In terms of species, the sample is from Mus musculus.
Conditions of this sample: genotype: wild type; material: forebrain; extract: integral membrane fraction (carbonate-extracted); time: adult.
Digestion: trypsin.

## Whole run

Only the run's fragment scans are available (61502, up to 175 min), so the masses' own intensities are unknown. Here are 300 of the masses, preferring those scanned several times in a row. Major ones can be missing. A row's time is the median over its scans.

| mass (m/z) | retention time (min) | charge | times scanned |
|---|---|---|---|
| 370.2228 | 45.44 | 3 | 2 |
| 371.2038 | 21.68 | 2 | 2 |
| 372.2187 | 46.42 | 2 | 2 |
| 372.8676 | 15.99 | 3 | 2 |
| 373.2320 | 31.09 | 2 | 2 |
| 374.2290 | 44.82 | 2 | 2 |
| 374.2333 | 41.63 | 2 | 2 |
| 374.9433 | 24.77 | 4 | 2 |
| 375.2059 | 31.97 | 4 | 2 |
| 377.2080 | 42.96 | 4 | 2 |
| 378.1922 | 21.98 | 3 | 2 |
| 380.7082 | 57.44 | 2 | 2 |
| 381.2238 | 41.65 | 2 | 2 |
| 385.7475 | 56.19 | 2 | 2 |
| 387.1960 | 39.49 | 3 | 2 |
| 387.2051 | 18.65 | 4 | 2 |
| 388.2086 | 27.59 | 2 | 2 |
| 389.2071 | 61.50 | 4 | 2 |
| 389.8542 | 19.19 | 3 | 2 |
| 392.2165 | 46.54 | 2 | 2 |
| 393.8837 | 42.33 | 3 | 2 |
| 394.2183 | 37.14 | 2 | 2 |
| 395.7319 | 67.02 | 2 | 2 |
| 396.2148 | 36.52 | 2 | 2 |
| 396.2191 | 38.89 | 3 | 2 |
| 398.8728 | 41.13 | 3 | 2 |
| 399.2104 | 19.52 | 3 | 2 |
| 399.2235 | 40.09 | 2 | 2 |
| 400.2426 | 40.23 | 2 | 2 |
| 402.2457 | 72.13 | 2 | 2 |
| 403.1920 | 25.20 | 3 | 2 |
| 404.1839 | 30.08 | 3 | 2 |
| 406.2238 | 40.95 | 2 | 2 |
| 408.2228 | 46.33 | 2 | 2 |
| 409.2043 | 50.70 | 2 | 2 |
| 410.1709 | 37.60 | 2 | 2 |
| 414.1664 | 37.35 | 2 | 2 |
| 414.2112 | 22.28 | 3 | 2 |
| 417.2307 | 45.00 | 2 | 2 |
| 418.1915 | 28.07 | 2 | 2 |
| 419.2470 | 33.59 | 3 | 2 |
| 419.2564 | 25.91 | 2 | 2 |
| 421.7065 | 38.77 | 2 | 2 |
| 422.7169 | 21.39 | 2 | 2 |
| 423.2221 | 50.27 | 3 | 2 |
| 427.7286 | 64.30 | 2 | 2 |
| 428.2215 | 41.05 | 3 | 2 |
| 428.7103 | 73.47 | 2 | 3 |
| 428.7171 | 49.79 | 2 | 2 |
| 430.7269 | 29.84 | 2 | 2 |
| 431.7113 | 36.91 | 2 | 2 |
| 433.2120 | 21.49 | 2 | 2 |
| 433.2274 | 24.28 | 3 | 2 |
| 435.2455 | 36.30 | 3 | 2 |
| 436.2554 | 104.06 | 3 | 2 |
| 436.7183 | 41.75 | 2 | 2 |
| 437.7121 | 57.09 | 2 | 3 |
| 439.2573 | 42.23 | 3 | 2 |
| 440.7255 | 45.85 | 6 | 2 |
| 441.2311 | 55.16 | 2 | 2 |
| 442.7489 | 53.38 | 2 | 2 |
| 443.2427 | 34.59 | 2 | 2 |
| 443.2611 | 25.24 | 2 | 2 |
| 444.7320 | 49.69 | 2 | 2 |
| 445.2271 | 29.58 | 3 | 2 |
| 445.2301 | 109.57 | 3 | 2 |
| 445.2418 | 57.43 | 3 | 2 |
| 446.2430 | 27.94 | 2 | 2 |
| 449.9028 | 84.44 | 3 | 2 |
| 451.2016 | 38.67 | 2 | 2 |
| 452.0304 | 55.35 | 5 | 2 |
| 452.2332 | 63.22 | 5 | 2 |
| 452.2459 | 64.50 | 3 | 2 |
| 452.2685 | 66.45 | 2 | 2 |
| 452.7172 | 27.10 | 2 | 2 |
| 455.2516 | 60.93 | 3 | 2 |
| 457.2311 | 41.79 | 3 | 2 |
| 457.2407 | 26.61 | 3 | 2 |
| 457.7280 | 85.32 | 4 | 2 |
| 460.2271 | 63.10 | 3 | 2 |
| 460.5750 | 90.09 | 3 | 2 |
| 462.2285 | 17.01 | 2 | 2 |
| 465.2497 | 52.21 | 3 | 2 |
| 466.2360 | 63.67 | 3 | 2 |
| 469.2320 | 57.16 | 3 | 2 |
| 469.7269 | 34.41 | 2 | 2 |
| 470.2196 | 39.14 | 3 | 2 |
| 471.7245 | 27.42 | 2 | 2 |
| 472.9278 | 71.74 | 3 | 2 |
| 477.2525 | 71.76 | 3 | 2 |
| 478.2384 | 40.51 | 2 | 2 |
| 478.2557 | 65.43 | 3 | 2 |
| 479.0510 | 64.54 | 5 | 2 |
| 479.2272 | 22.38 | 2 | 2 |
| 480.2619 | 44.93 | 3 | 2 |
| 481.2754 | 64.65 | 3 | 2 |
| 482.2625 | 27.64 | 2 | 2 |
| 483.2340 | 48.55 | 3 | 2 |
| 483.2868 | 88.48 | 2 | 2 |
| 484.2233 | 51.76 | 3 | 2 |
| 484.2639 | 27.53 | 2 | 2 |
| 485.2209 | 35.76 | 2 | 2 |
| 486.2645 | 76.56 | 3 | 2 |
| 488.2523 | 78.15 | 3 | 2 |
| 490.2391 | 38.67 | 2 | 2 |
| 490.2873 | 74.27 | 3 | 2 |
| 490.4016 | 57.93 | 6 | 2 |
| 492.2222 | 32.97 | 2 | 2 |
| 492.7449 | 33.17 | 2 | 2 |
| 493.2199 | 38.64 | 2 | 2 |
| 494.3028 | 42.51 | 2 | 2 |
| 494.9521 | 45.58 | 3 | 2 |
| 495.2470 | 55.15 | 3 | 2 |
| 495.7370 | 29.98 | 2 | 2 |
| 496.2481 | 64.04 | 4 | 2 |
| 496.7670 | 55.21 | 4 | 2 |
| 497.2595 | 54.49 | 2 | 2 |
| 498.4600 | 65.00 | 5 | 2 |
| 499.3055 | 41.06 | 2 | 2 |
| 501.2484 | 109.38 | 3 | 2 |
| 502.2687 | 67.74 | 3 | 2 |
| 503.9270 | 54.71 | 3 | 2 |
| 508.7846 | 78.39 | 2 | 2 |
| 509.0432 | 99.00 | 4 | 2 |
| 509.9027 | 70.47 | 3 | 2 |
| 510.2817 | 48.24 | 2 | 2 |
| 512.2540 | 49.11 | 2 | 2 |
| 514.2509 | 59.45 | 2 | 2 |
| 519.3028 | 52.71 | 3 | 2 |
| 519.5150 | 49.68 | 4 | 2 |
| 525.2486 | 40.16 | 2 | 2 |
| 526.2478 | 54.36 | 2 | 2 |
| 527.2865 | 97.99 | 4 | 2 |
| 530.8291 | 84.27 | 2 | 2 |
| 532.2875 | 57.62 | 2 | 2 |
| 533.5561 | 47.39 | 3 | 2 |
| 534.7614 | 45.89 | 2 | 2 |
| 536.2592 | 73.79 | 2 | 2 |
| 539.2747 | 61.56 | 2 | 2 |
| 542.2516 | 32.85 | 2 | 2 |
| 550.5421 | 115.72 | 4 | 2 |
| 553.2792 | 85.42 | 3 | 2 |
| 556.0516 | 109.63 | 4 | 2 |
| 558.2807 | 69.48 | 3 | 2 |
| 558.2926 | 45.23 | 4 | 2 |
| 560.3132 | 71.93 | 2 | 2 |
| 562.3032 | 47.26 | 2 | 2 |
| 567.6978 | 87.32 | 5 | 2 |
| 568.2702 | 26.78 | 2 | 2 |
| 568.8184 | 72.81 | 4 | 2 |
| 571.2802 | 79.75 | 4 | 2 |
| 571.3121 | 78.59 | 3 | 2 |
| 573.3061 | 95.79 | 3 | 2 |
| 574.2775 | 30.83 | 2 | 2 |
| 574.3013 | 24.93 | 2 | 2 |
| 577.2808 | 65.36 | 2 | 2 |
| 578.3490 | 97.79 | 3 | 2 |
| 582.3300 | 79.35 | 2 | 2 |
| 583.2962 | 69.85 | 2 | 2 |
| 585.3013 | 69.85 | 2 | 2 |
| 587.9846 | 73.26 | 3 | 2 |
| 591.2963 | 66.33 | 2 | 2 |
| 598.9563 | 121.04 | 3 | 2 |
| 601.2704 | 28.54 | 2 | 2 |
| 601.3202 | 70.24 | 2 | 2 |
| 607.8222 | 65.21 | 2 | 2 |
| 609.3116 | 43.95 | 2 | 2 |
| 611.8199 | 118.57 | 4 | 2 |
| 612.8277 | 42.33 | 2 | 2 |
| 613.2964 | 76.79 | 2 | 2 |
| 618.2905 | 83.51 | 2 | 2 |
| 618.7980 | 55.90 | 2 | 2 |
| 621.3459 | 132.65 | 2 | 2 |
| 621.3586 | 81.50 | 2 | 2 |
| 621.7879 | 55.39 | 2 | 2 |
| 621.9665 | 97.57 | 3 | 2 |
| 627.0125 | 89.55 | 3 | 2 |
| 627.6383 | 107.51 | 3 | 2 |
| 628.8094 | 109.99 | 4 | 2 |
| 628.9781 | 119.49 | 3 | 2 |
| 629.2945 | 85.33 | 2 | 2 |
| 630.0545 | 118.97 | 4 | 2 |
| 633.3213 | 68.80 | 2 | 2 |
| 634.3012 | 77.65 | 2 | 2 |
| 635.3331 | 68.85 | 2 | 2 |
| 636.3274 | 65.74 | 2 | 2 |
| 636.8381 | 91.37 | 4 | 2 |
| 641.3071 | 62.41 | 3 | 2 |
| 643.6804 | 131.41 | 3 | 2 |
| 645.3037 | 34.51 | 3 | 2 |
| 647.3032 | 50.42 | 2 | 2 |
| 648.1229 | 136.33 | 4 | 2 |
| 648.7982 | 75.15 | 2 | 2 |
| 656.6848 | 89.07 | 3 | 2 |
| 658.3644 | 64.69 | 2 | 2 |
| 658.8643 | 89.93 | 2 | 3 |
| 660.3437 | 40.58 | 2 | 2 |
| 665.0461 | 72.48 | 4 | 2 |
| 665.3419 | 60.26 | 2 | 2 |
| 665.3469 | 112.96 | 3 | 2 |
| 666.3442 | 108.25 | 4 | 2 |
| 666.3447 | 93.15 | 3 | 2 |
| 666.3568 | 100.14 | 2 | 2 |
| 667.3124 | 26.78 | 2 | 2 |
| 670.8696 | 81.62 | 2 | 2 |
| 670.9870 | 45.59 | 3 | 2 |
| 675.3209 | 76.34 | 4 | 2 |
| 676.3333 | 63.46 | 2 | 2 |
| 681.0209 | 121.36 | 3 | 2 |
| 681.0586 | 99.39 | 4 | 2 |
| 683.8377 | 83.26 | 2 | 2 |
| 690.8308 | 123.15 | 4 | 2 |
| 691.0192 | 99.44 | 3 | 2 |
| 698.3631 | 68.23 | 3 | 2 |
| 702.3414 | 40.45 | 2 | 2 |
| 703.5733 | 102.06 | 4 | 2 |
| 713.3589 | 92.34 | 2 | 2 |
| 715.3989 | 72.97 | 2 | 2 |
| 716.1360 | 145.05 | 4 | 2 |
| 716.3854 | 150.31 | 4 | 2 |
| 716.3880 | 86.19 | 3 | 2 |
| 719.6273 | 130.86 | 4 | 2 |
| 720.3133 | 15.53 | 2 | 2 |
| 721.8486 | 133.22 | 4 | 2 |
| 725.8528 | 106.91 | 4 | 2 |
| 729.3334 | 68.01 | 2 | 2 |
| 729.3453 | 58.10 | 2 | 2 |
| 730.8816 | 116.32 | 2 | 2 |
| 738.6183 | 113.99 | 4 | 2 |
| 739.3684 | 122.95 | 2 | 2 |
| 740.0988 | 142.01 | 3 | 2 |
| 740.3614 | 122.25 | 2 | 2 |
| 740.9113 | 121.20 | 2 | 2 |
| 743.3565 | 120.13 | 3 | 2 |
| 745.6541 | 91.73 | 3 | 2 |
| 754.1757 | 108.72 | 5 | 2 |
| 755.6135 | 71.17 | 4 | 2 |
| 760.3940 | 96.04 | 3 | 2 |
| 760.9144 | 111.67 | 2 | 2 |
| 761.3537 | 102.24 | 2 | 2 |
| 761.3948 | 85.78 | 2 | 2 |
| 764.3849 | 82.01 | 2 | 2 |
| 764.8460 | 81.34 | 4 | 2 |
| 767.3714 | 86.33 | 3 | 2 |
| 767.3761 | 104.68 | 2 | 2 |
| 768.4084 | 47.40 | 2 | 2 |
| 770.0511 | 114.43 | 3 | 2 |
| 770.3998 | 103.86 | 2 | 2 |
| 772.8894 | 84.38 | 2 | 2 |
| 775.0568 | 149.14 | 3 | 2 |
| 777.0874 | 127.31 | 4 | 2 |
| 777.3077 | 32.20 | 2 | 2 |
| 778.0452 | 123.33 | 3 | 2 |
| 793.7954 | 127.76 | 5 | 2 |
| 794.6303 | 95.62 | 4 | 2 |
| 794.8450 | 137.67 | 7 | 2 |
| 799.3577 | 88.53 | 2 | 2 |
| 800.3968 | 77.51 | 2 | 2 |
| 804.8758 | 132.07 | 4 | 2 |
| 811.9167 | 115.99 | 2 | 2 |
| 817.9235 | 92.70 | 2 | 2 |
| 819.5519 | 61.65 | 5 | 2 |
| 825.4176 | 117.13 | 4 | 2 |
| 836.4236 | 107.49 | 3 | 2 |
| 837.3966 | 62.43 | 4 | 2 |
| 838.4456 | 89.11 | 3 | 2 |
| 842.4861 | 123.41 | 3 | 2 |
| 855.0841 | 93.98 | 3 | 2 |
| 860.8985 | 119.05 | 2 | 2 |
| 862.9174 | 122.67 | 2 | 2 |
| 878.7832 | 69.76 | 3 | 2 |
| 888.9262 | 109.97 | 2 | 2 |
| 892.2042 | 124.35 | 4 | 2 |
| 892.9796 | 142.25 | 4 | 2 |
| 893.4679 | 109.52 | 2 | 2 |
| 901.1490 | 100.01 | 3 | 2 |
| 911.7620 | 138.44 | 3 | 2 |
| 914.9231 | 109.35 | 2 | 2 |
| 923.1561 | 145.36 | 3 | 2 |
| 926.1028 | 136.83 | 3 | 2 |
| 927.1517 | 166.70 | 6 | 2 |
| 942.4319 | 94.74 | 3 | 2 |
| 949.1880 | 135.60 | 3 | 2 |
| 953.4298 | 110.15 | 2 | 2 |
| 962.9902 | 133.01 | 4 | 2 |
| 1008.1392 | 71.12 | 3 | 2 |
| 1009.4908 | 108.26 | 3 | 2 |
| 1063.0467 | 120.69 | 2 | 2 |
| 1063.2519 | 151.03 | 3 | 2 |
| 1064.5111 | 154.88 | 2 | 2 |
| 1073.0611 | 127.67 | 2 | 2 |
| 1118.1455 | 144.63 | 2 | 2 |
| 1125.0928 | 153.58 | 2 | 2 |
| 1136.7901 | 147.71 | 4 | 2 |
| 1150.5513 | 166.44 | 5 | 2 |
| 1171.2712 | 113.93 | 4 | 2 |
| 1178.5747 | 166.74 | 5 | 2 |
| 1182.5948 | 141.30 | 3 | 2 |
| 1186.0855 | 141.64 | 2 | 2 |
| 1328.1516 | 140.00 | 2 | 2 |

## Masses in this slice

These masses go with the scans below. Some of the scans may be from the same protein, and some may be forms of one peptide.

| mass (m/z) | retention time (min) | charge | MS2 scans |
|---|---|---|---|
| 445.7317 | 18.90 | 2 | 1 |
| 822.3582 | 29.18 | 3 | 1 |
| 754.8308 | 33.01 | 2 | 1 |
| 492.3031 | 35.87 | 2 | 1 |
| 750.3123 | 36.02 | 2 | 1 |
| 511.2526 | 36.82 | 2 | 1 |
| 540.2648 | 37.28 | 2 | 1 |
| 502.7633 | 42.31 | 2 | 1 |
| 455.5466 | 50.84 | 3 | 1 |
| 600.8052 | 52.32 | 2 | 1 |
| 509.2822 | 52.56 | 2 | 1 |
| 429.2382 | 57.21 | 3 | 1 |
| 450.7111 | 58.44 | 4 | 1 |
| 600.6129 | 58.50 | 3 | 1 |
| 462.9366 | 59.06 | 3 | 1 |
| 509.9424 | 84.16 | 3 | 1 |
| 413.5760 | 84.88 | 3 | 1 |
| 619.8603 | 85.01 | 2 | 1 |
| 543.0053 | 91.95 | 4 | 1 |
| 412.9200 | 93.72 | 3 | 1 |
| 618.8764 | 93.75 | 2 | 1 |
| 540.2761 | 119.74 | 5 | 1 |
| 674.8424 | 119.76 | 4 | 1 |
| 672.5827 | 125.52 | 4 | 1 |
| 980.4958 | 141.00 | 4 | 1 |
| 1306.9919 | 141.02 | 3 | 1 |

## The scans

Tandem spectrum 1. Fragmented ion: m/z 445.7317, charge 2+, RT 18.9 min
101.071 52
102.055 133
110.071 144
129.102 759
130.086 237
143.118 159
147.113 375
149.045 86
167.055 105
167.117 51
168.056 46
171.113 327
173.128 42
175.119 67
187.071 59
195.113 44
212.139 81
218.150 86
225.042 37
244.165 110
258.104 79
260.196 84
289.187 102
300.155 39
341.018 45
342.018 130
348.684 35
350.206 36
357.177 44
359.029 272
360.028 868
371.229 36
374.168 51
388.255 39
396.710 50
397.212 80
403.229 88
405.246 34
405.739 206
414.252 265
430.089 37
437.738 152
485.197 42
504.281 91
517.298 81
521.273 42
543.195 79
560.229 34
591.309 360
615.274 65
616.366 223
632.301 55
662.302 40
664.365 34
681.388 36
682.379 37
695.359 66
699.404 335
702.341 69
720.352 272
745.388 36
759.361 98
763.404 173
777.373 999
Top candidate: LGESTNAAK (99%)
From: Sideroflexin-1 (Sfxn1, Q99JR1)
Assignments: y8 at 777.373, y1-H2O at 129.102, y1 at 147.113, y6 at 591.309, b2 at 171.113, y7 at 720.352, y1-NH3 at 130.086, a2 at 143.118, imm E at 102.055, y3 at 289.187, y8-H2O at 759.361, y5 at 504.281, y4 at 403.229, y2 at 218.150, y7-H2O at 702.341, internal-STNA at 374.168, b3 at 300.155
Likely co-fragmented peptide: KM[+15.9949]VEQLK (2+, m/z 446.25): y2 at 260.196, y3 at 388.255, y4 at 517.298, y5 at 616.366, b6 at 745.388, y6 at 763.404

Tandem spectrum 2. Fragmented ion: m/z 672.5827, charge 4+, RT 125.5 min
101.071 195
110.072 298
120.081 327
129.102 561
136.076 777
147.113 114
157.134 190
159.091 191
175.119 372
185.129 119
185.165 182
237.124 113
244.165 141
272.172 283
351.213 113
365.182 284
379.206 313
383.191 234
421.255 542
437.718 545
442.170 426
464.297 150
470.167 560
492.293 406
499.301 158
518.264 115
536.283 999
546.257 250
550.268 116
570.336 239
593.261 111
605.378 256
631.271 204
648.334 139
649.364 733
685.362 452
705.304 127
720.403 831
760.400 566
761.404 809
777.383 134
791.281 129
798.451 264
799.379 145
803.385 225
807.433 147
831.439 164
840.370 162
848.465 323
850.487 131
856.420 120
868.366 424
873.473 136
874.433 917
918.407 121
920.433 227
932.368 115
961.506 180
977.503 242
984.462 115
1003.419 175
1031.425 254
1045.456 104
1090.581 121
Top candidate: LGAHILDSC[+47.9847]SKDTHALEQALDFVR (85%); alternatively something unlisted (15%)
From: Metabotropic glutamate receptor 2 (Grm2, Q14BI2)
Assignments: y4 at 536.283, b7 at 720.403, y5 at 649.364, y3 at 421.255, b5 at 492.293, y1 at 175.119, imm F at 120.081, y7 at 848.465, b4 at 379.206, imm H at 110.072, b6 at 605.378, y8 at 977.503, b17²⁺ at 920.433, imm Q at 101.071, y7-NH3 at 831.439, a5 at 464.297, b8 at 807.433, b15²⁺ at 799.379, y9 at 1090.581, b18²⁺ at 984.462, y4-H2O at 518.264, a4 at 351.213, b10 at 1045.456

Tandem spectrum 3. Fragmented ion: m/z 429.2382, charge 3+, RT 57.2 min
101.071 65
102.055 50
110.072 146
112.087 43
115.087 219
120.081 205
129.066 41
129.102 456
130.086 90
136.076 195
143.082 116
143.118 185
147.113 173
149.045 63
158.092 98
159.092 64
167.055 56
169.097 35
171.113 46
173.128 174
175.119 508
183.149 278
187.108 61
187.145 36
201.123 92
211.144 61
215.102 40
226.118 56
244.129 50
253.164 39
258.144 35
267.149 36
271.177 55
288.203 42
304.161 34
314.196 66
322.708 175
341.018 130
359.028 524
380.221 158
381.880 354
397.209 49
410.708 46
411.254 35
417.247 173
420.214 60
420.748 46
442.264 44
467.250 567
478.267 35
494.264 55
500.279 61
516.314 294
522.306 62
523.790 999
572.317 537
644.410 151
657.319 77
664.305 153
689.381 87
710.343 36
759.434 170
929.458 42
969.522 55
Top candidate: AAPLLRPGGYDR (99%)
From: Spectrin beta chain (Sptbn4, E9PX29)
Assignments: y9²⁺ at 523.790, y8²⁺ at 467.250, y10²⁺ at 572.317, y1 at 175.119, y10³⁺ at 381.880, a2 at 115.087, imm Y at 136.076, y6 at 664.305, b2 at 143.082, y1-NH3 at 158.092, y7²⁺ at 410.708, imm R-NH3 at 112.087

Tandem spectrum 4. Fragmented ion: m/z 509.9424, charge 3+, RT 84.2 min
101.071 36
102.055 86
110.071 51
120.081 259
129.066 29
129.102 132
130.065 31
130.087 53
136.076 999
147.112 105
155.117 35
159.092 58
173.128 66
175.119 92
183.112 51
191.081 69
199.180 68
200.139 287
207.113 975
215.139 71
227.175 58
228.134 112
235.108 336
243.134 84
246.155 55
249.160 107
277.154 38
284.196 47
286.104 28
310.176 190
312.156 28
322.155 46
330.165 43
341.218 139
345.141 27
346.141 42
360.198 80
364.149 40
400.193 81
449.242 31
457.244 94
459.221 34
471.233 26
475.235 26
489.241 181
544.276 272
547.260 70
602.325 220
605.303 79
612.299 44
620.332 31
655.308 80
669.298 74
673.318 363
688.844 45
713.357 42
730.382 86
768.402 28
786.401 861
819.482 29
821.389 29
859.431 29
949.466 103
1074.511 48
Top candidate: NILLTNEQLENAR (99%)
From: Sideroflexin-1 (Sfxn1, Q99JR1)
Assignments: a2 at 200.139, y5 at 602.325, y4 at 489.241, b3 at 341.218, b2 at 228.134, y1 at 175.119, imm E at 102.055, y6 at 730.382, y3 at 360.198, y2 at 246.155, y9 at 1074.511, y6-NH3 at 713.357, imm Q at 101.071, y7 at 859.431, y4-H2O at 471.233
Likely co-fragmented peptide: AYLESFYK (2+, m/z 510.76): y1 at 147.112, b2 at 235.108, y2 at 310.176, y3 at 457.244, y4 at 544.276, y5 at 673.318, y6 at 786.401, y7 at 949.466

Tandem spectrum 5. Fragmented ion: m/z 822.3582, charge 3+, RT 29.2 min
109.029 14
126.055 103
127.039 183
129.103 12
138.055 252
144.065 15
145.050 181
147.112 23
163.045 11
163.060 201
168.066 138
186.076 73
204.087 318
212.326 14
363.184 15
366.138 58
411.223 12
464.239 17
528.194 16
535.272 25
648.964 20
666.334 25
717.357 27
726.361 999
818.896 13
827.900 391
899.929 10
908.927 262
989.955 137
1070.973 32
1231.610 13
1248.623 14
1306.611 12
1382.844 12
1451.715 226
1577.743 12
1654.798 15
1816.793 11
Top candidate: ARN[+1216.4229]IC[+57.0215]VATSEK (90%)
From: Metabotropic glutamate receptor 2 (Grm2, Q14BI2)
Assignments: Y1²⁺ at 726.361, Y2²⁺ at 827.900, oxonium HexNAc at 204.087, Y3²⁺ at 908.927, oxonium HexNAc fragment at 138.055, Y1 at 1451.715, oxonium HexNAc-2H2O at 168.066, Y4²⁺ at 989.955, oxonium HexNAc-H2O at 186.076, oxonium HexHexNAc at 366.138, Y5²⁺ at 1070.973, y5 at 535.272, y1 at 147.112, y4 at 464.239, oxonium Hex2HexNAc at 528.194, Y2 at 1654.798, oxonium HexNAc fragment at 144.065, y3 at 363.184, Y0 at 1248.623, y1-H2O at 129.103

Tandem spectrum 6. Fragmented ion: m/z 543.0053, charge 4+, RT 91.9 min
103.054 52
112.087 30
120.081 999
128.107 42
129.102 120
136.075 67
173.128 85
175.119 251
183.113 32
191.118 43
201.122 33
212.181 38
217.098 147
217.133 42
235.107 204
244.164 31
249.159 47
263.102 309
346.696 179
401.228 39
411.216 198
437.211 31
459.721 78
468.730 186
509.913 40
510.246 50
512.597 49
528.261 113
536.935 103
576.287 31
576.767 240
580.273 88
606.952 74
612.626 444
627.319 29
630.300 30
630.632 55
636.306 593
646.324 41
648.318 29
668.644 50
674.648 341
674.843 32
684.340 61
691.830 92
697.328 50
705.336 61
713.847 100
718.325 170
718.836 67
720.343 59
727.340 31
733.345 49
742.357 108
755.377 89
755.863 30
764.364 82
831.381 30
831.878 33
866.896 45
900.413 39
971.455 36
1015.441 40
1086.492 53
Top candidate: FDAPFRPADTDDEVRFDR (99%)
From: Metabotropic glutamate receptor 2 (Grm2, Q14BI2)
Assignments: imm F at 120.081, y16³⁺ at 636.306, y15³⁺ at 612.626, y17³⁺ at 674.648, b2 at 263.102, y1 at 175.119, y9²⁺ at 576.767, a2 at 235.107, y6²⁺ at 411.216, y7²⁺ at 468.730, y5²⁺ at 346.696, y12²⁺ at 718.325, y14³⁺ at 580.273, y7-H2O²⁺ at 459.721, b15²⁺ at 866.896, internal-PFR at 401.228, y4-NH3 at 576.287, y3 at 437.211, imm R-NH3 at 112.087

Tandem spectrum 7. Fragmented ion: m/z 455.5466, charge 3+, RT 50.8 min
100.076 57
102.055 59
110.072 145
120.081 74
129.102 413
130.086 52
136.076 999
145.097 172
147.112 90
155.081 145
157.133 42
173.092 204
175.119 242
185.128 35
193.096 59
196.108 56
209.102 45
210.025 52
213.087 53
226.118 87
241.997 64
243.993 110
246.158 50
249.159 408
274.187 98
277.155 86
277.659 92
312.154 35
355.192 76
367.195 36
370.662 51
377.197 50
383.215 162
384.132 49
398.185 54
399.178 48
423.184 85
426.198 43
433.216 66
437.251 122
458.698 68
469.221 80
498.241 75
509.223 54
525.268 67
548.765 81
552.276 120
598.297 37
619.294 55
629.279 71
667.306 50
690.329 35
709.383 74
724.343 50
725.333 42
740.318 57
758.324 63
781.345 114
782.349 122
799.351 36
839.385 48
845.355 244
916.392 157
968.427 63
Top candidate: unidentified
A peptide near this m/z would explain some peaks: LM[+15.9949]HAIGGDDYVR (3+, m/z 454.89): y1 at 175.119, y2 at 274.187, b3 at 398.185, y3 at 437.251, b4 at 469.221, y4 at 552.276, y5 at 667.306, y7 at 781.345

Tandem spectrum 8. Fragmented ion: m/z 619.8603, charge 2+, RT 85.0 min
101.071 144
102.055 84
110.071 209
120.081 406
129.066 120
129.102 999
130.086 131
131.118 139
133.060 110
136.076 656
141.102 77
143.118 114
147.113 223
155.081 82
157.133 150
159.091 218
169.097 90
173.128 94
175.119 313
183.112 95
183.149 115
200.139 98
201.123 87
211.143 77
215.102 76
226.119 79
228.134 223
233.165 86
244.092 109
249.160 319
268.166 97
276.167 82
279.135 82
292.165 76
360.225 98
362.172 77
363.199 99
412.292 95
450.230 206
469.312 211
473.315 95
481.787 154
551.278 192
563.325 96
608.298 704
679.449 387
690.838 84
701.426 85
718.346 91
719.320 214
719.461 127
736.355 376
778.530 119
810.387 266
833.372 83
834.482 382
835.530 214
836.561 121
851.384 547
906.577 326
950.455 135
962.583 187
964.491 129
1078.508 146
Top candidate: LYKDFVLNVK (99%)
From: Metabotropic glutamate receptor 2 (Grm2, Q14BI2)
Assignments: y1-H2O at 129.102, imm Y at 136.076, imm F at 120.081, y7 at 834.482, a2 at 249.160, y1 at 147.113, y8 at 962.583, y8²⁺ at 481.787, y1-NH3 at 130.086, y6 at 719.461, y3 at 360.225, y9²⁺ at 563.325, y4 at 473.315

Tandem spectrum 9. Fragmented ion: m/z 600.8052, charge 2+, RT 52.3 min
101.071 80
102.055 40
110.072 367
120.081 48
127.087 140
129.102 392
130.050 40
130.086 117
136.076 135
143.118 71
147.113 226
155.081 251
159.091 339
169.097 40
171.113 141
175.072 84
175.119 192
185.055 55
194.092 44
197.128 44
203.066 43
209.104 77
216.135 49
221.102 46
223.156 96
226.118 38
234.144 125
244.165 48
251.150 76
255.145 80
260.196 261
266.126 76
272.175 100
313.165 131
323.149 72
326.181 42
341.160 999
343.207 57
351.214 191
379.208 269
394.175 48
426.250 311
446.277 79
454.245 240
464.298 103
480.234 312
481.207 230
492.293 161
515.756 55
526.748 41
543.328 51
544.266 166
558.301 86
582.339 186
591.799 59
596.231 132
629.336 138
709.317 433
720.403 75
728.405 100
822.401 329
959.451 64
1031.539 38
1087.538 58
Against scan 2, this peptide measures about 1486.71 Da lighter. Recurring here: scan 2's b4, b5 and b7.
Top candidate: LGAHILDSC[+57.0215]SK (99%)
From: Metabotropic glutamate receptor 2 (Grm2, Q14BI2)
Assignments: y6 at 709.317, y1-H2O at 129.102, imm H at 110.072, y7 at 822.401, y8²⁺ at 480.234, b4 at 379.208, y4 at 481.207, y1 at 147.113, a4 at 351.214, y10²⁺ at 544.266, b5 at 492.293, b2 at 171.113, y5 at 596.231, y2 at 234.144, y1-NH3 at 130.086, a5 at 464.298, internal-GAH at 266.126, b7 at 720.403, a2 at 143.118, p-H2O²⁺ at 591.799, y9²⁺ at 515.756, y2-H2O at 216.135, y3 at 394.175

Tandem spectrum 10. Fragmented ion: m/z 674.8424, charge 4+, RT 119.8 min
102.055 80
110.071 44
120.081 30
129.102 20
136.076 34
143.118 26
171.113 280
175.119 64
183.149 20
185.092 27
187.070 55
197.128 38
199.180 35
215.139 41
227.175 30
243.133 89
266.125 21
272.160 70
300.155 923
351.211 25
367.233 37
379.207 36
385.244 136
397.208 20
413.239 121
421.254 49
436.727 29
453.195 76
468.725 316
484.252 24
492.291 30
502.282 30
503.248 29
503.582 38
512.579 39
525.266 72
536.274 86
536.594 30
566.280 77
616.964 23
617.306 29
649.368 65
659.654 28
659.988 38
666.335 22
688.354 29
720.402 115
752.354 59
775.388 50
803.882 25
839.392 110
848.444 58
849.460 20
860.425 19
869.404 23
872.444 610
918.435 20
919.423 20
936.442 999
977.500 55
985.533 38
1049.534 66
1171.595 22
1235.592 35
Compared with scan 2, the neutral mass is about 9.04 Da heavier. The peaks in common include scan 2's b4, b5, b7, y1, y3, y5 and y8. Shifted by that mass, divided by the ion's charge: that scan's b15²⁺ to 803.882.
Top candidate: LGAHILDSC[+57.0215]SKDTHALEQALDFVR (99%)
From: Metabotropic glutamate receptor 2 (Grm2, Q14BI2)
Assignments: b2 at 171.113, b7 at 720.402, imm E at 102.055, y5 at 649.368, y1 at 175.119, y8 at 977.500, y3 at 421.254, imm H at 110.071, b14³⁺ at 512.579, b18³⁺ isotope at 659.988, b4 at 379.207, imm F at 120.081, b5 at 492.291, b18³⁺ at 659.654, a2 at 143.118, a4 at 351.211, b15²⁺ at 803.882, b17³⁺ at 616.964, internal-GAH at 266.125, b16²⁺ at 860.425
Likely co-fragmented peptide: LGELPSWIM[+15.9949]MR (2+, m/z 674.84): b3 at 300.155, b4 at 413.239, y3 at 453.195, y4 at 566.280, y5 at 752.354, y6 at 839.392, y7 at 936.442, y10 at 1235.592

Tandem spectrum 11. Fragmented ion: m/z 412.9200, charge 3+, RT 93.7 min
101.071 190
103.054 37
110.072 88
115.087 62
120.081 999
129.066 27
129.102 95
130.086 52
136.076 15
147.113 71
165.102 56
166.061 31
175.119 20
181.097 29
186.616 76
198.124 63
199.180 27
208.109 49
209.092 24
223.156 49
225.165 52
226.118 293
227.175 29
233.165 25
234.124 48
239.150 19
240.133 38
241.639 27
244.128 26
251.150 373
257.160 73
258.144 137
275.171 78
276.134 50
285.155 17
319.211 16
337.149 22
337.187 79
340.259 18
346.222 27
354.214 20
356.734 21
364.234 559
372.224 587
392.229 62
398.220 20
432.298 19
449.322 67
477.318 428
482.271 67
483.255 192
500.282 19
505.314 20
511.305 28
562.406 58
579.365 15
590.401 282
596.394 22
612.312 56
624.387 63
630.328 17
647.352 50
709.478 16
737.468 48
Top candidate: LHIILFQPQK (99%)
From: Metabotropic glutamate receptor 2 (Grm2, Q14BI2)
Assignments: imm F at 120.081, y3 at 372.224, b3 at 364.234, b4 at 477.318, b2 at 251.150, internal-QP at 226.118, b5 at 590.401, y4-NH3 at 483.255, imm Q at 101.071, y2-NH3 at 258.144, y1-H2O at 129.102, imm H at 110.072, y2 at 275.171, y3²⁺ at 186.616, y2-H2O at 257.160, y1 at 147.113, y4-H2O at 482.271, a4 at 449.322, internal-QP-CO at 198.124, a5 at 562.406, y1-NH3 at 130.086, internal-FQ at 276.134, y5 at 647.352, a2 at 223.156, b6 at 737.468, internal-II at 227.175, b3-H2O at 346.222, internal-II-CO at 199.180, y3-H2O at 354.214, y4 at 500.282, internal-IIL at 340.259, y5-NH3 at 630.328, a6 at 709.478

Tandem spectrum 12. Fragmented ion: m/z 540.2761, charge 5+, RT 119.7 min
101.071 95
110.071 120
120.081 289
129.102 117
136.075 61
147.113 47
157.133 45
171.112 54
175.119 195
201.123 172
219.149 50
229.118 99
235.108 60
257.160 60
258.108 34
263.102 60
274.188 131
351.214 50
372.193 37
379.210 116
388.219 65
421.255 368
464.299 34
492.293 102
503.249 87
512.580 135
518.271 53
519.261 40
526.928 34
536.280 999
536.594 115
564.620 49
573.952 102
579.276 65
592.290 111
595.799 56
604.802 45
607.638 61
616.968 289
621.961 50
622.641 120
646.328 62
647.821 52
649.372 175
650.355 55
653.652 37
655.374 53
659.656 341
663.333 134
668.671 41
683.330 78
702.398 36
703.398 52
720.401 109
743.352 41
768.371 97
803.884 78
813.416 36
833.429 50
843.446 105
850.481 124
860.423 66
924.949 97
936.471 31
Top candidate: LGAHILDSC[+57.0215]SKDTHALEQALDFVR as its M+1 isotope (99%)
From: Metabotropic glutamate receptor 2 (Grm2, Q14BI2)
Assignments: y4 at 536.280, y3 at 421.255, b18³⁺ at 659.656, imm F at 120.081, b17³⁺ at 616.968, y1 at 175.119, y5 at 649.372, internal-LD-CO at 201.123, b14³⁺ at 512.580, y2 at 274.188, imm H at 110.071, b4 at 379.210, b7 at 720.401, b16³⁺ at 573.952, b5 at 492.293, internal-LD at 229.118, b14²⁺ at 768.371, b17²⁺ at 924.949, imm Q at 101.071, b15²⁺ at 803.884, b19³⁺ at 683.330, b16²⁺ at 860.423, internal-DF at 263.102, y2-NH3 at 257.160, internal-DF-CO at 235.108, b2 at 171.112, y4-H2O at 518.271, b7-H2O isotope at 703.398, a4 at 351.214, y4-NH3 at 519.261, b7-H2O at 702.398, y14-NH3²⁺ at 813.416, internal-EQ at 258.108, a5 at 464.299

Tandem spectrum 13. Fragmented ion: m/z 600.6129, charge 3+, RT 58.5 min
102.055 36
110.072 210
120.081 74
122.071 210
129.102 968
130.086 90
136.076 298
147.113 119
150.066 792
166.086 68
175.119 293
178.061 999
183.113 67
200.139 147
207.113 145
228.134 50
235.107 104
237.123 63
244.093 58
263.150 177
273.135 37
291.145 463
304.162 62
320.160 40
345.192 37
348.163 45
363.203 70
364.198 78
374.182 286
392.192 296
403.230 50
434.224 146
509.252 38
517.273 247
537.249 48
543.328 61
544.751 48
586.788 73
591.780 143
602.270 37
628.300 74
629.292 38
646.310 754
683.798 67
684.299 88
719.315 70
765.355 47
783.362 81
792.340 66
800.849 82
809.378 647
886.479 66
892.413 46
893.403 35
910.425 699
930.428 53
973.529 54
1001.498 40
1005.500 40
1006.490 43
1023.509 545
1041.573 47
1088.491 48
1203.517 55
Top candidate: AKYAYDSAFHPDTGEK (99%)
From: Sideroflexin-1 (Sfxn1, Q99JR1)
Assignments: y1-H2O at 129.102, y6 at 646.310, imm Y at 136.076, y7²⁺ at 392.192, imm H at 110.072, b2 at 200.139, y4 at 434.224, y1 at 147.113, y1-NH3 at 130.086, b12²⁺ isotope at 684.299, y14²⁺ at 800.849, y7 at 783.362, y6-H2O at 628.300, imm F at 120.081, b3 at 363.203, y13²⁺ at 719.315, b12²⁺ at 683.798, b2-NH3 at 183.113, y14-NH3²⁺ at 792.340, y11 at 1203.517, y8 at 930.428, y10²⁺ at 544.751, y10 at 1088.491, y7-H2O at 765.355, y11²⁺ at 602.270, b3-H2O at 345.192, imm E at 102.055

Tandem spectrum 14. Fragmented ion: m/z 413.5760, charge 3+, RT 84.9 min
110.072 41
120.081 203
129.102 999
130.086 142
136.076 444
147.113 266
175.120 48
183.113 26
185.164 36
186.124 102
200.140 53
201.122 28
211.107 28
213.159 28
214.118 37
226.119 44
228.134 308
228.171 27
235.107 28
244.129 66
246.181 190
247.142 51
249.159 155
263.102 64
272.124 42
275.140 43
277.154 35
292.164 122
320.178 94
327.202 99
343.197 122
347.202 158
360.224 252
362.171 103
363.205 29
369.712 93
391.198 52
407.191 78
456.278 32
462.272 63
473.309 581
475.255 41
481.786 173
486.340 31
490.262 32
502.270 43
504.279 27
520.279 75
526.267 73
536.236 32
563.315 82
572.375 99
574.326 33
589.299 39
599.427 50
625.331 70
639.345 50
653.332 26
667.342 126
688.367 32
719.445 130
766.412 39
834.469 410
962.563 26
The same neutral mass as scan 8, in a different charge state and at about the same time. Shared peaks include scan 8's y1, y3, y4, y6, y7, y8, y8²⁺ and y9²⁺.
Top candidate: LYKDFVLNVK (99%)
From: Metabotropic glutamate receptor 2 (Grm2, Q14BI2)
Assignments: y1-H2O at 129.102, y4 at 473.309, imm Y at 136.076, y7 at 834.469, internal-LN at 228.134, y1 at 147.113, y3 at 360.224, imm F at 120.081, y2 at 246.181, y8²⁺ at 481.786, a2 at 249.159, y1-NH3 at 130.086, y6 at 719.445, b5 at 667.342, internal-YK at 292.164, y3-NH3 at 343.197, internal-DFV at 362.171, internal-NV-CO at 186.124, y5 at 572.375, internal-VLN at 327.202, y9²⁺ at 563.315, internal-YKD at 407.191, b4 at 520.279, internal-KD at 244.129, internal-DF at 263.102, internal-LN-CO at 200.140, internal-KDF at 391.198, internal-FV at 247.142, a5 at 639.345, b4-H2O at 502.270, internal-DFVL at 475.255, b6 at 766.412, internal-NV at 214.118, internal-VL-CO at 185.164, b2 at 277.154, y4-NH3 at 456.278, internal-KDFV at 490.262, internal-VL at 213.159, internal-DF-CO at 235.107, y2-H2O at 228.171, y8 at 962.563

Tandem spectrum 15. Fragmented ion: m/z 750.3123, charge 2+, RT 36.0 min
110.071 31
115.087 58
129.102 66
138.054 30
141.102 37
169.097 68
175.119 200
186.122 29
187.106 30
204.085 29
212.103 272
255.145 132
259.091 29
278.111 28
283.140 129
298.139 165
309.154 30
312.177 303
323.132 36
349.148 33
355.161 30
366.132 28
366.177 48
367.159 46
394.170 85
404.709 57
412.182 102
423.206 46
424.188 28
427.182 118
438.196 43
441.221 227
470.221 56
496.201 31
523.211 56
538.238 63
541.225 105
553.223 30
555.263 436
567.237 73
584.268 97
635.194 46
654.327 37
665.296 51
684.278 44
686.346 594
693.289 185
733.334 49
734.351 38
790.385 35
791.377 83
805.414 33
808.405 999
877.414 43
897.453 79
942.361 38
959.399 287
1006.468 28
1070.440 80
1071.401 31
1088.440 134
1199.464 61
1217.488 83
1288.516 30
Top candidate: GGPAEEC[+47.9847]GPVNEHR (90%)
From: Metabotropic glutamate receptor 2 (Grm2, Q14BI2)
Assignments: y7 at 808.405, y4 at 555.263, y2 at 312.177, y8 at 959.399, b3 at 212.103, y3 at 441.221, y1 at 175.119, y12²⁺ at 693.289, internal-PAE at 298.139, y9 at 1088.440, a4 at 255.145, b4 at 283.140, internal-PAEE at 427.182, b6 at 541.225, b5 at 412.182, b5-H2O at 394.170, y10 at 1217.488, y7-NH3 at 791.377, y9-H2O at 1070.440, internal-PA at 169.097, y4-NH3 at 538.238, y10-H2O at 1199.464, y7²⁺ at 404.709, b6-H2O at 523.211, internal-PAEEC[+47.9847]G at 635.194, y3-H2O at 423.206, y6-NH3 at 734.351, y5 at 654.327, internal-PA-CO at 141.102, imm H at 110.071, internal-GPAE at 355.161, y11 at 1288.516, internal-EE at 259.091

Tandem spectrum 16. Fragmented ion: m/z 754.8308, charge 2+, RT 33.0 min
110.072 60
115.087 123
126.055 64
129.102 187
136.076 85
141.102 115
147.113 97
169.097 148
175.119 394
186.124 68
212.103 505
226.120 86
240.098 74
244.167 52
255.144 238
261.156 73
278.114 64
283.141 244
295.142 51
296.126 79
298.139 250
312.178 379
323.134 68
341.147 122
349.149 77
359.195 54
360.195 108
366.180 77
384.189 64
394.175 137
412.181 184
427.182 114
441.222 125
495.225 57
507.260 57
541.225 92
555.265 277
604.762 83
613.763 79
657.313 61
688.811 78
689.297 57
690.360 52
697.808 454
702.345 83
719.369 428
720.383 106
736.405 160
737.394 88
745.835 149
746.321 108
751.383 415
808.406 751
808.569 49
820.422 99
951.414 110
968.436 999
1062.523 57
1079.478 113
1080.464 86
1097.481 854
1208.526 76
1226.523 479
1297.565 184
Relative to scan 15, the neutral mass is about 9.04 Da heavier. The peaks in common include scan 15's b4, b5, b6, y1, y2, y3, y4 and y7. Shifted by that mass, divided by the ion's charge: scan 15's y8 to 968.436, y9 to 1097.481, y10 to 1226.523, y11 to 1297.565, y12²⁺ to 697.808.
Top candidate: GGPAEEC[+57.0215]GPVNEHR (99%)
From: Metabotropic glutamate receptor 2 (Grm2, Q14BI2)
Assignments: y8 at 968.436, y9 at 1097.481, y7 at 808.406, b3 at 212.103, y10 at 1226.523, y12²⁺ at 697.808, y6 at 751.383, y1 at 175.119, y2 at 312.178, y4 at 555.265, internal-PAE at 298.139, b4 at 283.141, a4 at 255.144, y11 at 1297.565, b5 at 412.181, p-H2O²⁺ at 745.835, internal-PA at 169.097, b5-H2O at 394.175, y3 at 441.222, internal-PA-CO at 141.102, internal-PAEE at 427.182, y9-H2O at 1079.478, y8-NH3 at 951.414, p-NH3²⁺ at 746.321, b6 at 541.225, internal-GPA at 226.120, y9-NH3 at 1080.464, y10-H2O²⁺ at 604.762, y10²⁺ at 613.763, y12-H2O²⁺ at 688.811, a5 at 384.189, imm H at 110.072, y12-NH3²⁺ at 689.297

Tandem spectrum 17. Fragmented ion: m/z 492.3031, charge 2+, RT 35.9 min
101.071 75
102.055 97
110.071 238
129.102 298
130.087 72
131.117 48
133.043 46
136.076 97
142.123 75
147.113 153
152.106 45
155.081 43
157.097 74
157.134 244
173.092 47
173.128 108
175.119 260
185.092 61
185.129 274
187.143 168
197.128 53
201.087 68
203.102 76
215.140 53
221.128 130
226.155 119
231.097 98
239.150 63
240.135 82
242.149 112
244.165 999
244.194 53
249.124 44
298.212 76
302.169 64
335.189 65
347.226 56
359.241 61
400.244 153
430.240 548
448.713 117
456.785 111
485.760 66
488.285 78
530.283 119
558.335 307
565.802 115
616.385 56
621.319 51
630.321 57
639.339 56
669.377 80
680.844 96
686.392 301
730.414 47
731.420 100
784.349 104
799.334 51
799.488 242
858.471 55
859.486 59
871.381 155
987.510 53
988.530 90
Top candidate: ALLQKPSAR (99%)
From: Metabotropic glutamate receptor 2 (Grm2, Q14BI2)
Assignments: y4 at 430.240, y5 at 558.335, y6 at 686.392, b2 at 185.129, y1 at 175.119, a2 at 157.134, y7²⁺ at 400.244, y8²⁺ at 456.785, b3 at 298.212, imm Q at 101.071, y6-NH3²⁺ at 335.189

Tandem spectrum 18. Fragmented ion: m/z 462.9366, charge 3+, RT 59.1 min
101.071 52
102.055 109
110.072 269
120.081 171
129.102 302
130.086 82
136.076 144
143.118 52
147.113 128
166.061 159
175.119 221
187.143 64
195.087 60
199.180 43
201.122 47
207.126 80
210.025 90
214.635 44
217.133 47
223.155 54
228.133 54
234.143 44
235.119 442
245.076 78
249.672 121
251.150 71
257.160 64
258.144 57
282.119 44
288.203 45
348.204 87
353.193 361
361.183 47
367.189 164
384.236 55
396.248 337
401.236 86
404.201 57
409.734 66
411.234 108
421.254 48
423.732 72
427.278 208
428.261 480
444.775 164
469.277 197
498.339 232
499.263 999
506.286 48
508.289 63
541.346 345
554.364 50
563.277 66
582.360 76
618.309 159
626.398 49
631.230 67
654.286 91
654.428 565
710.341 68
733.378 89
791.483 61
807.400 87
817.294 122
Top candidate: INRDPHLLPGVR (99%)
From: Metabotropic glutamate receptor 2 (Grm2, Q14BI2)
Assignments: b4 at 499.263, y6 at 654.428, y4 at 428.261, internal-PH at 235.119, y5 at 541.346, y7²⁺ at 396.248, imm H at 110.072, y1 at 175.119, y8²⁺ at 444.775, b6²⁺ at 367.189, y4-NH3 at 411.234, b6 at 733.378, internal-PHL at 348.204, internal-PH-CO at 207.126, b7²⁺ at 423.732, internal-HL at 251.150, y2-NH3 at 257.160, y7 at 791.483, b3 at 384.236, b2 at 228.133, internal-HL-CO at 223.155, y4²⁺ at 214.635

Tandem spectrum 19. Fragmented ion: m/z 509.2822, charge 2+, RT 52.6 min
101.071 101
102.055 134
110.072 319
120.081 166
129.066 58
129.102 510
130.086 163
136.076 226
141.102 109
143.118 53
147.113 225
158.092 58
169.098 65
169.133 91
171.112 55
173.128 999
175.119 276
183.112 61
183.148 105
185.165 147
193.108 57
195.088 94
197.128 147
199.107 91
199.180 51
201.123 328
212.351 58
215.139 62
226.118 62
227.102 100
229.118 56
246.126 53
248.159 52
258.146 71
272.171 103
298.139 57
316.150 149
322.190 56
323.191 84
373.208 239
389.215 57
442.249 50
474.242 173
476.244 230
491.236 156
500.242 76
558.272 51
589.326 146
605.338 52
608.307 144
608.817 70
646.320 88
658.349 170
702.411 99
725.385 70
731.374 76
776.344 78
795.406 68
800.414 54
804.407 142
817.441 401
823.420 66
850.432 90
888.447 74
Top candidate: TVDLISNQK (99%)
From: Spectrin beta chain (Sptbn4, E9PX29)
Assignments: a2 at 173.128, y1-H2O at 129.102, y7 at 817.441, b2 at 201.123, y4 at 476.244, y1 at 147.113, y1-NH3 at 130.086, b3 at 316.150, y5 at 589.326, imm Q at 101.071, y6 at 702.411, y2-NH3 at 258.146, b7-H2O at 725.385, b2-H2O at 183.112, y3 at 389.215, b3-H2O at 298.139, y7-NH3 at 800.414

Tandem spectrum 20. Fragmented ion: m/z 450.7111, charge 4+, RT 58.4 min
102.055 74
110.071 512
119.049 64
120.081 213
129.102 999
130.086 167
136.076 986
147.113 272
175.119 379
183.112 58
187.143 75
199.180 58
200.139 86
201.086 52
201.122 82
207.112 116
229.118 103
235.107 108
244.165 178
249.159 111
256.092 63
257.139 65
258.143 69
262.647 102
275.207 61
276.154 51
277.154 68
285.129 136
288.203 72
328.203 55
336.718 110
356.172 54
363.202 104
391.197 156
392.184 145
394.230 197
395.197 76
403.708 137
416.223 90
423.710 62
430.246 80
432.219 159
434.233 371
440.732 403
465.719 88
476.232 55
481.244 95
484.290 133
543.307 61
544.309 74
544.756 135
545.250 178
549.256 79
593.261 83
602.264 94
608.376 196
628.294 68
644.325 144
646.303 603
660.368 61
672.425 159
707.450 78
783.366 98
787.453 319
The same neutral mass as scan 13, in a different charge state and at about the same time. The peaks in common include scan 13's b2, b3, y1, y6, y7, y7²⁺, y10²⁺ and y11²⁺.
Top candidate: AKYAYDSAFHPDTGEK (99%)
From: Sideroflexin-1 (Sfxn1, Q99JR1)
Assignments: y1-H2O at 129.102, imm Y at 136.076, y6 at 646.303, imm H at 110.071, y1 at 147.113, imm F at 120.081, y1-NH3 at 130.086, y7²⁺ at 392.184, y10²⁺ at 544.756, internal-YA-CO at 207.112, internal-YA at 235.107, b3 at 363.202, y7 at 783.366, y11²⁺ at 602.264, b4-H2O at 416.223, y8²⁺ at 465.719, b2 at 200.139, y11-H2O²⁺ at 593.261, y5 at 549.256, imm E at 102.055, y2-H2O at 258.143, y6-H2O at 628.294, b2-NH3 at 183.112, internal-AFH at 356.172, y2 at 276.154

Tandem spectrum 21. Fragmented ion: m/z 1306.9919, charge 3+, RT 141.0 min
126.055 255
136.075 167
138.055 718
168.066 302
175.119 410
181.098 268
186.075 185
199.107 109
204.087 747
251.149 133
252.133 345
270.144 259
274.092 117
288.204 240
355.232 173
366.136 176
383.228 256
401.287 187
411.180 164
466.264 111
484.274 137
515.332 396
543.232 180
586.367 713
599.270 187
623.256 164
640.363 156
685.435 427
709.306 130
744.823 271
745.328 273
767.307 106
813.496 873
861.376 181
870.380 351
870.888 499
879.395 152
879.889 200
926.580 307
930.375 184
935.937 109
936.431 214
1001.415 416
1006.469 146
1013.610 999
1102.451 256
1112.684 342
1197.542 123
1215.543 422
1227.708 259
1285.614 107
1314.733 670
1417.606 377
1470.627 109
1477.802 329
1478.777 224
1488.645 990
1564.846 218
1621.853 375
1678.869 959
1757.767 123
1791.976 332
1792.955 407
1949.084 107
Top candidate: HIC[+57.0215]PDGSYATLSDAPTAITGVIGGSYSDVSIQVANLLR (99%)
From: Metabotropic glutamate receptor 2 (Grm2, Q14BI2)
Assignments: y9 at 1013.610, b14 at 1488.645, y16 at 1678.869, y7 at 813.496, y5 at 586.367, y12 at 1314.733, b17-H2O²⁺ isotope at 870.888, y6 at 685.435, b11 at 1215.543, b9 at 1001.415, y1 at 175.119, y4 at 515.332, b13 at 1417.606, y15 at 1621.853, b17-H2O²⁺ at 870.380, internal-APT-H2O at 252.133, y10 at 1112.684, y17 at 1791.976, y13 at 1477.802, y8 at 926.580, b14²⁺ isotope at 745.328, b14²⁺ at 744.823, internal-PT-H2O at 181.098, internal-APT at 270.144, y11 at 1227.708, internal-PTAI at 383.228, b10 at 1102.451, y2 at 288.204, y14 at 1564.846, b18²⁺ isotope at 936.431, b17²⁺ isotope at 879.889, y3 at 401.287, b11-H2O²⁺ at 599.270, b8 at 930.375, imm Y at 136.075, b5 at 623.256, b3 at 411.180, b17²⁺ at 879.395, internal-PTAIT at 484.274, b2 at 251.149, b13²⁺ at 709.306, b11-H2O at 1197.542, b17 at 1757.767, b18²⁺ at 935.937, b14-H2O at 1470.627, internal-PT at 199.107, b7 at 767.307

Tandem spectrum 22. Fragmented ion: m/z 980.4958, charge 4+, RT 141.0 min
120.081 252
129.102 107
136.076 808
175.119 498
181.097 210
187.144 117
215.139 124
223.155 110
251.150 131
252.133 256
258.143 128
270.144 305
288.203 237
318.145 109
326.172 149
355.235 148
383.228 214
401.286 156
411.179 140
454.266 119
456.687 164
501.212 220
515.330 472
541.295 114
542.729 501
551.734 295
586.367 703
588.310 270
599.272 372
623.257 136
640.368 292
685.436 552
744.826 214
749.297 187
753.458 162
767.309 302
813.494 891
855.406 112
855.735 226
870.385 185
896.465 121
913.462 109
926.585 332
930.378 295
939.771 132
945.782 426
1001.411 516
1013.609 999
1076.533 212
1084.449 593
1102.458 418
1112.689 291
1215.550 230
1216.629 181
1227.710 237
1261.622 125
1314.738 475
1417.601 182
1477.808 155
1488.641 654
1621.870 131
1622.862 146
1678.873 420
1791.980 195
The same neutral mass as scan 21, in a different charge state and at about the same time. The peaks in common include that scan's y9, y10, y11, y12, y13, y15, y16 and y17.
Top candidate: HIC[+57.0215]PDGSYATLSDAPTAITGVIGGSYSDVSIQVANLLR (99%)
From: Metabotropic glutamate receptor 2 (Grm2, Q14BI2)
Assignments: y9 at 1013.609, y7 at 813.494, imm Y at 136.076, y5 at 586.367, b14 at 1488.641, b10-H2O at 1084.449, y6 at 685.436, b9 at 1001.411, b10-H2O²⁺ at 542.729, y1 at 175.119, y12 at 1314.738, y4 at 515.330, y16 at 1678.873, b10 at 1102.458, b11-H2O²⁺ at 599.272, y8 at 926.585, internal-APT at 270.144, b7 at 767.309, b10²⁺ at 551.734, b8 at 930.378, y10 at 1112.689, internal-APT-H2O at 252.133, y11 at 1227.710, y2 at 288.203, b11 at 1215.550, b9²⁺ at 501.212, internal-PTAI at 383.228, b14²⁺ at 744.826, y17 at 1791.980, b7-H2O at 749.297, b17-H2O²⁺ at 870.385, b13 at 1417.601, b8-H2O²⁺ at 456.687, y3 at 401.286, y13 at 1477.808, y15 isotope at 1622.862, b3 at 411.179, b5 at 623.257, b2 at 251.150, y15 at 1621.870, internal-TGV at 258.143, internal-TL at 215.139, internal-TL-CO at 187.144, internal-PTAITG at 541.295, a2 at 223.155

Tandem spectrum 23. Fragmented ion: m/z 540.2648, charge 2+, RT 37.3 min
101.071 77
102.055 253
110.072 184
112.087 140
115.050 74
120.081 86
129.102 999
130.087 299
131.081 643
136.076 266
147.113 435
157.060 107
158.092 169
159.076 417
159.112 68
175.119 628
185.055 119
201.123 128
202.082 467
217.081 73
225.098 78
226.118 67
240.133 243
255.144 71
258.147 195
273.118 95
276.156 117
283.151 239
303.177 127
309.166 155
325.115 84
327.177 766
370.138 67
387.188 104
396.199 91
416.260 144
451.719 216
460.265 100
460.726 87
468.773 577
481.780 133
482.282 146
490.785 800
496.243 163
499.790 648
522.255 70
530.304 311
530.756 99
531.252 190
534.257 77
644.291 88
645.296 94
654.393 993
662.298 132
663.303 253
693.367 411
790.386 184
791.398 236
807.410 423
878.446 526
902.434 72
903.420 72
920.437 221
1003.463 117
Top candidate: SNANYNLQR (99%)
From: Spectrin beta chain (Sptbn4, E9PX29)
Assignments: y1 at 175.119, y7 at 878.446, b2 at 202.082, y6 at 807.410, y5 at 693.367, y4 at 530.304, imm Y at 136.076, y6-NH3 at 790.386, y1-NH3 at 158.092, y3 at 416.260, imm R-NH3 at 112.087, y2 at 303.177, b2-NH3 at 185.055, b3 at 273.118, imm Q at 101.071, b4-NH3 at 370.138

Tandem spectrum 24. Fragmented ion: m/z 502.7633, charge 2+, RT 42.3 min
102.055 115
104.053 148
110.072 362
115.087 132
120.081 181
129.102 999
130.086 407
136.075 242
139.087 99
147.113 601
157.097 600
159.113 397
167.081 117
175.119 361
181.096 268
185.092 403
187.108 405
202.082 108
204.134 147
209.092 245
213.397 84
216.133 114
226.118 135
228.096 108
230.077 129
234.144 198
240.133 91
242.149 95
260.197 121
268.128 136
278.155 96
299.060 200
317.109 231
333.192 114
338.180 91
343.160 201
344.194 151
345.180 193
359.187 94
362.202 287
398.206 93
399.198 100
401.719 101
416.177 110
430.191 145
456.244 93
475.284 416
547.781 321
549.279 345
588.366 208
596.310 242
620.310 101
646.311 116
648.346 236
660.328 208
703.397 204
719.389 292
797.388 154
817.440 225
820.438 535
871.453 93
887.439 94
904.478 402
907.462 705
Top candidate: PSTAVC[+57.0215]TLR (99%)
From: Metabotropic glutamate receptor 2 (Grm2, Q14BI2)
Assignments: y8 at 907.462, a2 at 157.097, y7 at 820.438, b2 at 185.092, y1 at 175.119, y4 at 549.279, y6 at 719.389, y5 at 648.346, b3-H2O at 268.128, b2-H2O at 167.081, y7-H2O²⁺ at 401.719, b5 at 456.244

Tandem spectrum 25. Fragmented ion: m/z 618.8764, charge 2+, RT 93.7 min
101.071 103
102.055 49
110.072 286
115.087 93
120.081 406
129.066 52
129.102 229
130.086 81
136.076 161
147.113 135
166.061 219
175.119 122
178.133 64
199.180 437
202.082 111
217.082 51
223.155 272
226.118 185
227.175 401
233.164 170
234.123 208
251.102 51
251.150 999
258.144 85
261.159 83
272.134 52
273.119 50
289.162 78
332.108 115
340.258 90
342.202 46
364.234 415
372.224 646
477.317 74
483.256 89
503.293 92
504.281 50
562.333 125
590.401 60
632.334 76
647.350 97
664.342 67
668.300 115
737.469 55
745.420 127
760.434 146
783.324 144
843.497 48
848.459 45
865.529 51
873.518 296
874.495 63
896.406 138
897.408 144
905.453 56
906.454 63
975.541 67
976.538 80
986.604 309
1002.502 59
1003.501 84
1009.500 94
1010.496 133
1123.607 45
The same neutral mass as scan 11, at another charge and at about the same time. Shared peaks include that scan's b2, b3, b4, b5, b6, y1, y3 and y5.
Top candidate: LHIILFQPQK (99%)
From: Metabotropic glutamate receptor 2 (Grm2, Q14BI2)
Assignments: b2 at 251.150, y3 at 372.224, internal-II-CO at 199.180, b3 at 364.234, imm F at 120.081, internal-II at 227.175, y8 at 986.604, y7 at 873.518, imm H at 110.072, a2 at 223.155, y1-H2O at 129.102, internal-QP at 226.118, internal-LF-CO at 233.164, y6 at 760.434, y1 at 147.113, y9²⁺ at 562.333, imm Q at 101.071, y5 at 647.350, internal-IIL at 340.258, y4-NH3 at 483.256, y2-NH3 at 258.144, internal-LF at 261.159, y1-NH3 at 130.086, b4 at 477.317, b5 at 590.401, b6 at 737.469, b7 at 865.529
Likely co-fragmented peptide: TDDYLDQPC[+57.0215]LETINR (3+, m/z 618.28): y1 at 175.119, b2 at 217.082, y2 at 289.162, b3 at 332.108, y4 at 503.293, y5 at 632.334, y6 at 745.420, y7 at 905.453, y8 at 1002.502

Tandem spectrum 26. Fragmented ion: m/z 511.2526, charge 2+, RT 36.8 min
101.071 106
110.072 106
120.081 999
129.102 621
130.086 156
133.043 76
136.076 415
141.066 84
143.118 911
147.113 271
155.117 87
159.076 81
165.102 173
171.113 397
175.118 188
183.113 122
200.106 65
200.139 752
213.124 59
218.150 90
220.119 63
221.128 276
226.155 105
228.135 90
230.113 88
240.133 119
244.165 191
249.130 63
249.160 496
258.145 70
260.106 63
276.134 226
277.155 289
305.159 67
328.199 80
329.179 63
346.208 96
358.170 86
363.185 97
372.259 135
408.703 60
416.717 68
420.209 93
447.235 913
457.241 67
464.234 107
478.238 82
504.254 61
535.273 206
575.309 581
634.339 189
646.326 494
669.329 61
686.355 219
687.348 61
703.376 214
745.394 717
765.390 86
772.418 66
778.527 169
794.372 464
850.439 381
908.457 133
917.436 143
Top candidate: NIC[+57.0215]VATSEK (99%)
From: Metabotropic glutamate receptor 2 (Grm2, Q14BI2)
Assignments: a2 at 200.139, y1-H2O at 129.102, y7 at 794.372, y1 at 147.113, y5 at 535.273, y6 at 634.339, y1-NH3 at 130.086, y4 at 464.234, y3 at 363.185, b2 at 228.135, imm C(cam) at 133.043, y2-H2O at 258.145

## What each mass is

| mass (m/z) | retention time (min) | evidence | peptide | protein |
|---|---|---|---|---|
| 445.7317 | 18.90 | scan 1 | LGESTNAAK | Sfxn1 |
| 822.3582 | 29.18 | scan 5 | ARN[+1216.4229]IC[+57.0215]VATSEK | Grm2 |
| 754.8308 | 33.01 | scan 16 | GGPAEEC[+57.0215]GPVNEHR | Grm2 |
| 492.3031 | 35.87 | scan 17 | ALLQKPSAR | Grm2 |
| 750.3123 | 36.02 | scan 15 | GGPAEEC[+47.9847]GPVNEHR | Grm2 |
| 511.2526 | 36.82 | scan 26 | NIC[+57.0215]VATSEK | Grm2 |
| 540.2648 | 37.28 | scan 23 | SNANYNLQR | Sptbn4 |
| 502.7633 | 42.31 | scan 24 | PSTAVC[+57.0215]TLR | Grm2 |
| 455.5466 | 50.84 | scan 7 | unassigned | - |
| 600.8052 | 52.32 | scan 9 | LGAHILDSC[+57.0215]SK | Grm2 |
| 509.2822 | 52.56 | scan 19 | TVDLISNQK | Sptbn4 |
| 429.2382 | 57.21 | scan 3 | AAPLLRPGGYDR | Sptbn4 |
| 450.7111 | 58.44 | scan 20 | AKYAYDSAFHPDTGEK | Sfxn1 |
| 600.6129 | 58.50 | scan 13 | AKYAYDSAFHPDTGEK | Sfxn1 |
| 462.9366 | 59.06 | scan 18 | INRDPHLLPGVR | Grm2 |
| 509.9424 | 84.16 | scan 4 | NILLTNEQLENAR | Sfxn1 |
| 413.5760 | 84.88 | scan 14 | LYKDFVLNVK | Grm2 |
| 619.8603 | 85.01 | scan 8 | LYKDFVLNVK | Grm2 |
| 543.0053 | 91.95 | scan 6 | FDAPFRPADTDDEVRFDR | Grm2 |
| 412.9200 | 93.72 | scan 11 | LHIILFQPQK | Grm2 |
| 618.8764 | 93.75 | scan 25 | LHIILFQPQK | Grm2 |
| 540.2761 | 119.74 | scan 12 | LGAHILDSC[+57.0215]SKDTHALEQALDFVR as its M+1 isotope | Grm2 |
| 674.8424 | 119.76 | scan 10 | LGAHILDSC[+57.0215]SKDTHALEQALDFVR | Grm2 |
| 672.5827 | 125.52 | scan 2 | LGAHILDSC[+47.9847]SKDTHALEQALDFVR | Grm2 |
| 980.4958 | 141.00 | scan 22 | HIC[+57.0215]PDGSYATLSDAPTAITGVIGGSYSDVSIQVANLLR | Grm2 |
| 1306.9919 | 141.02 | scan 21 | HIC[+57.0215]PDGSYATLSDAPTAITGVIGGSYSDVSIQVANLLR | Grm2 |

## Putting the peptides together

- Scans 1, 4, 13 and 20: 3 peptides of Sideroflexin-1 (Sfxn1, Q99JR1). These scans cover residues 36-48, 71-86 and 215-223 of its 322 residues.
- Scans 2, 5, 6, 8, 9, 10, 11, 12, 14, 15, 16, 17, 18, 21, 22, 24, 25 and 26: 12 peptides of Metabotropic glutamate receptor 2 (Grm2, Q14BI2). These scans cover residues 44-57, 72-107, 119-156, 230-240, 256-264, 418-445, 627-635 and 814-823 of its 872 residues.
- Scans 3, 19 and 23: 3 peptides of Spectrin beta chain (Sptbn4, E9PX29). These scans cover residues 236-244, 329-337 and 2140-2151 of its 2561 residues.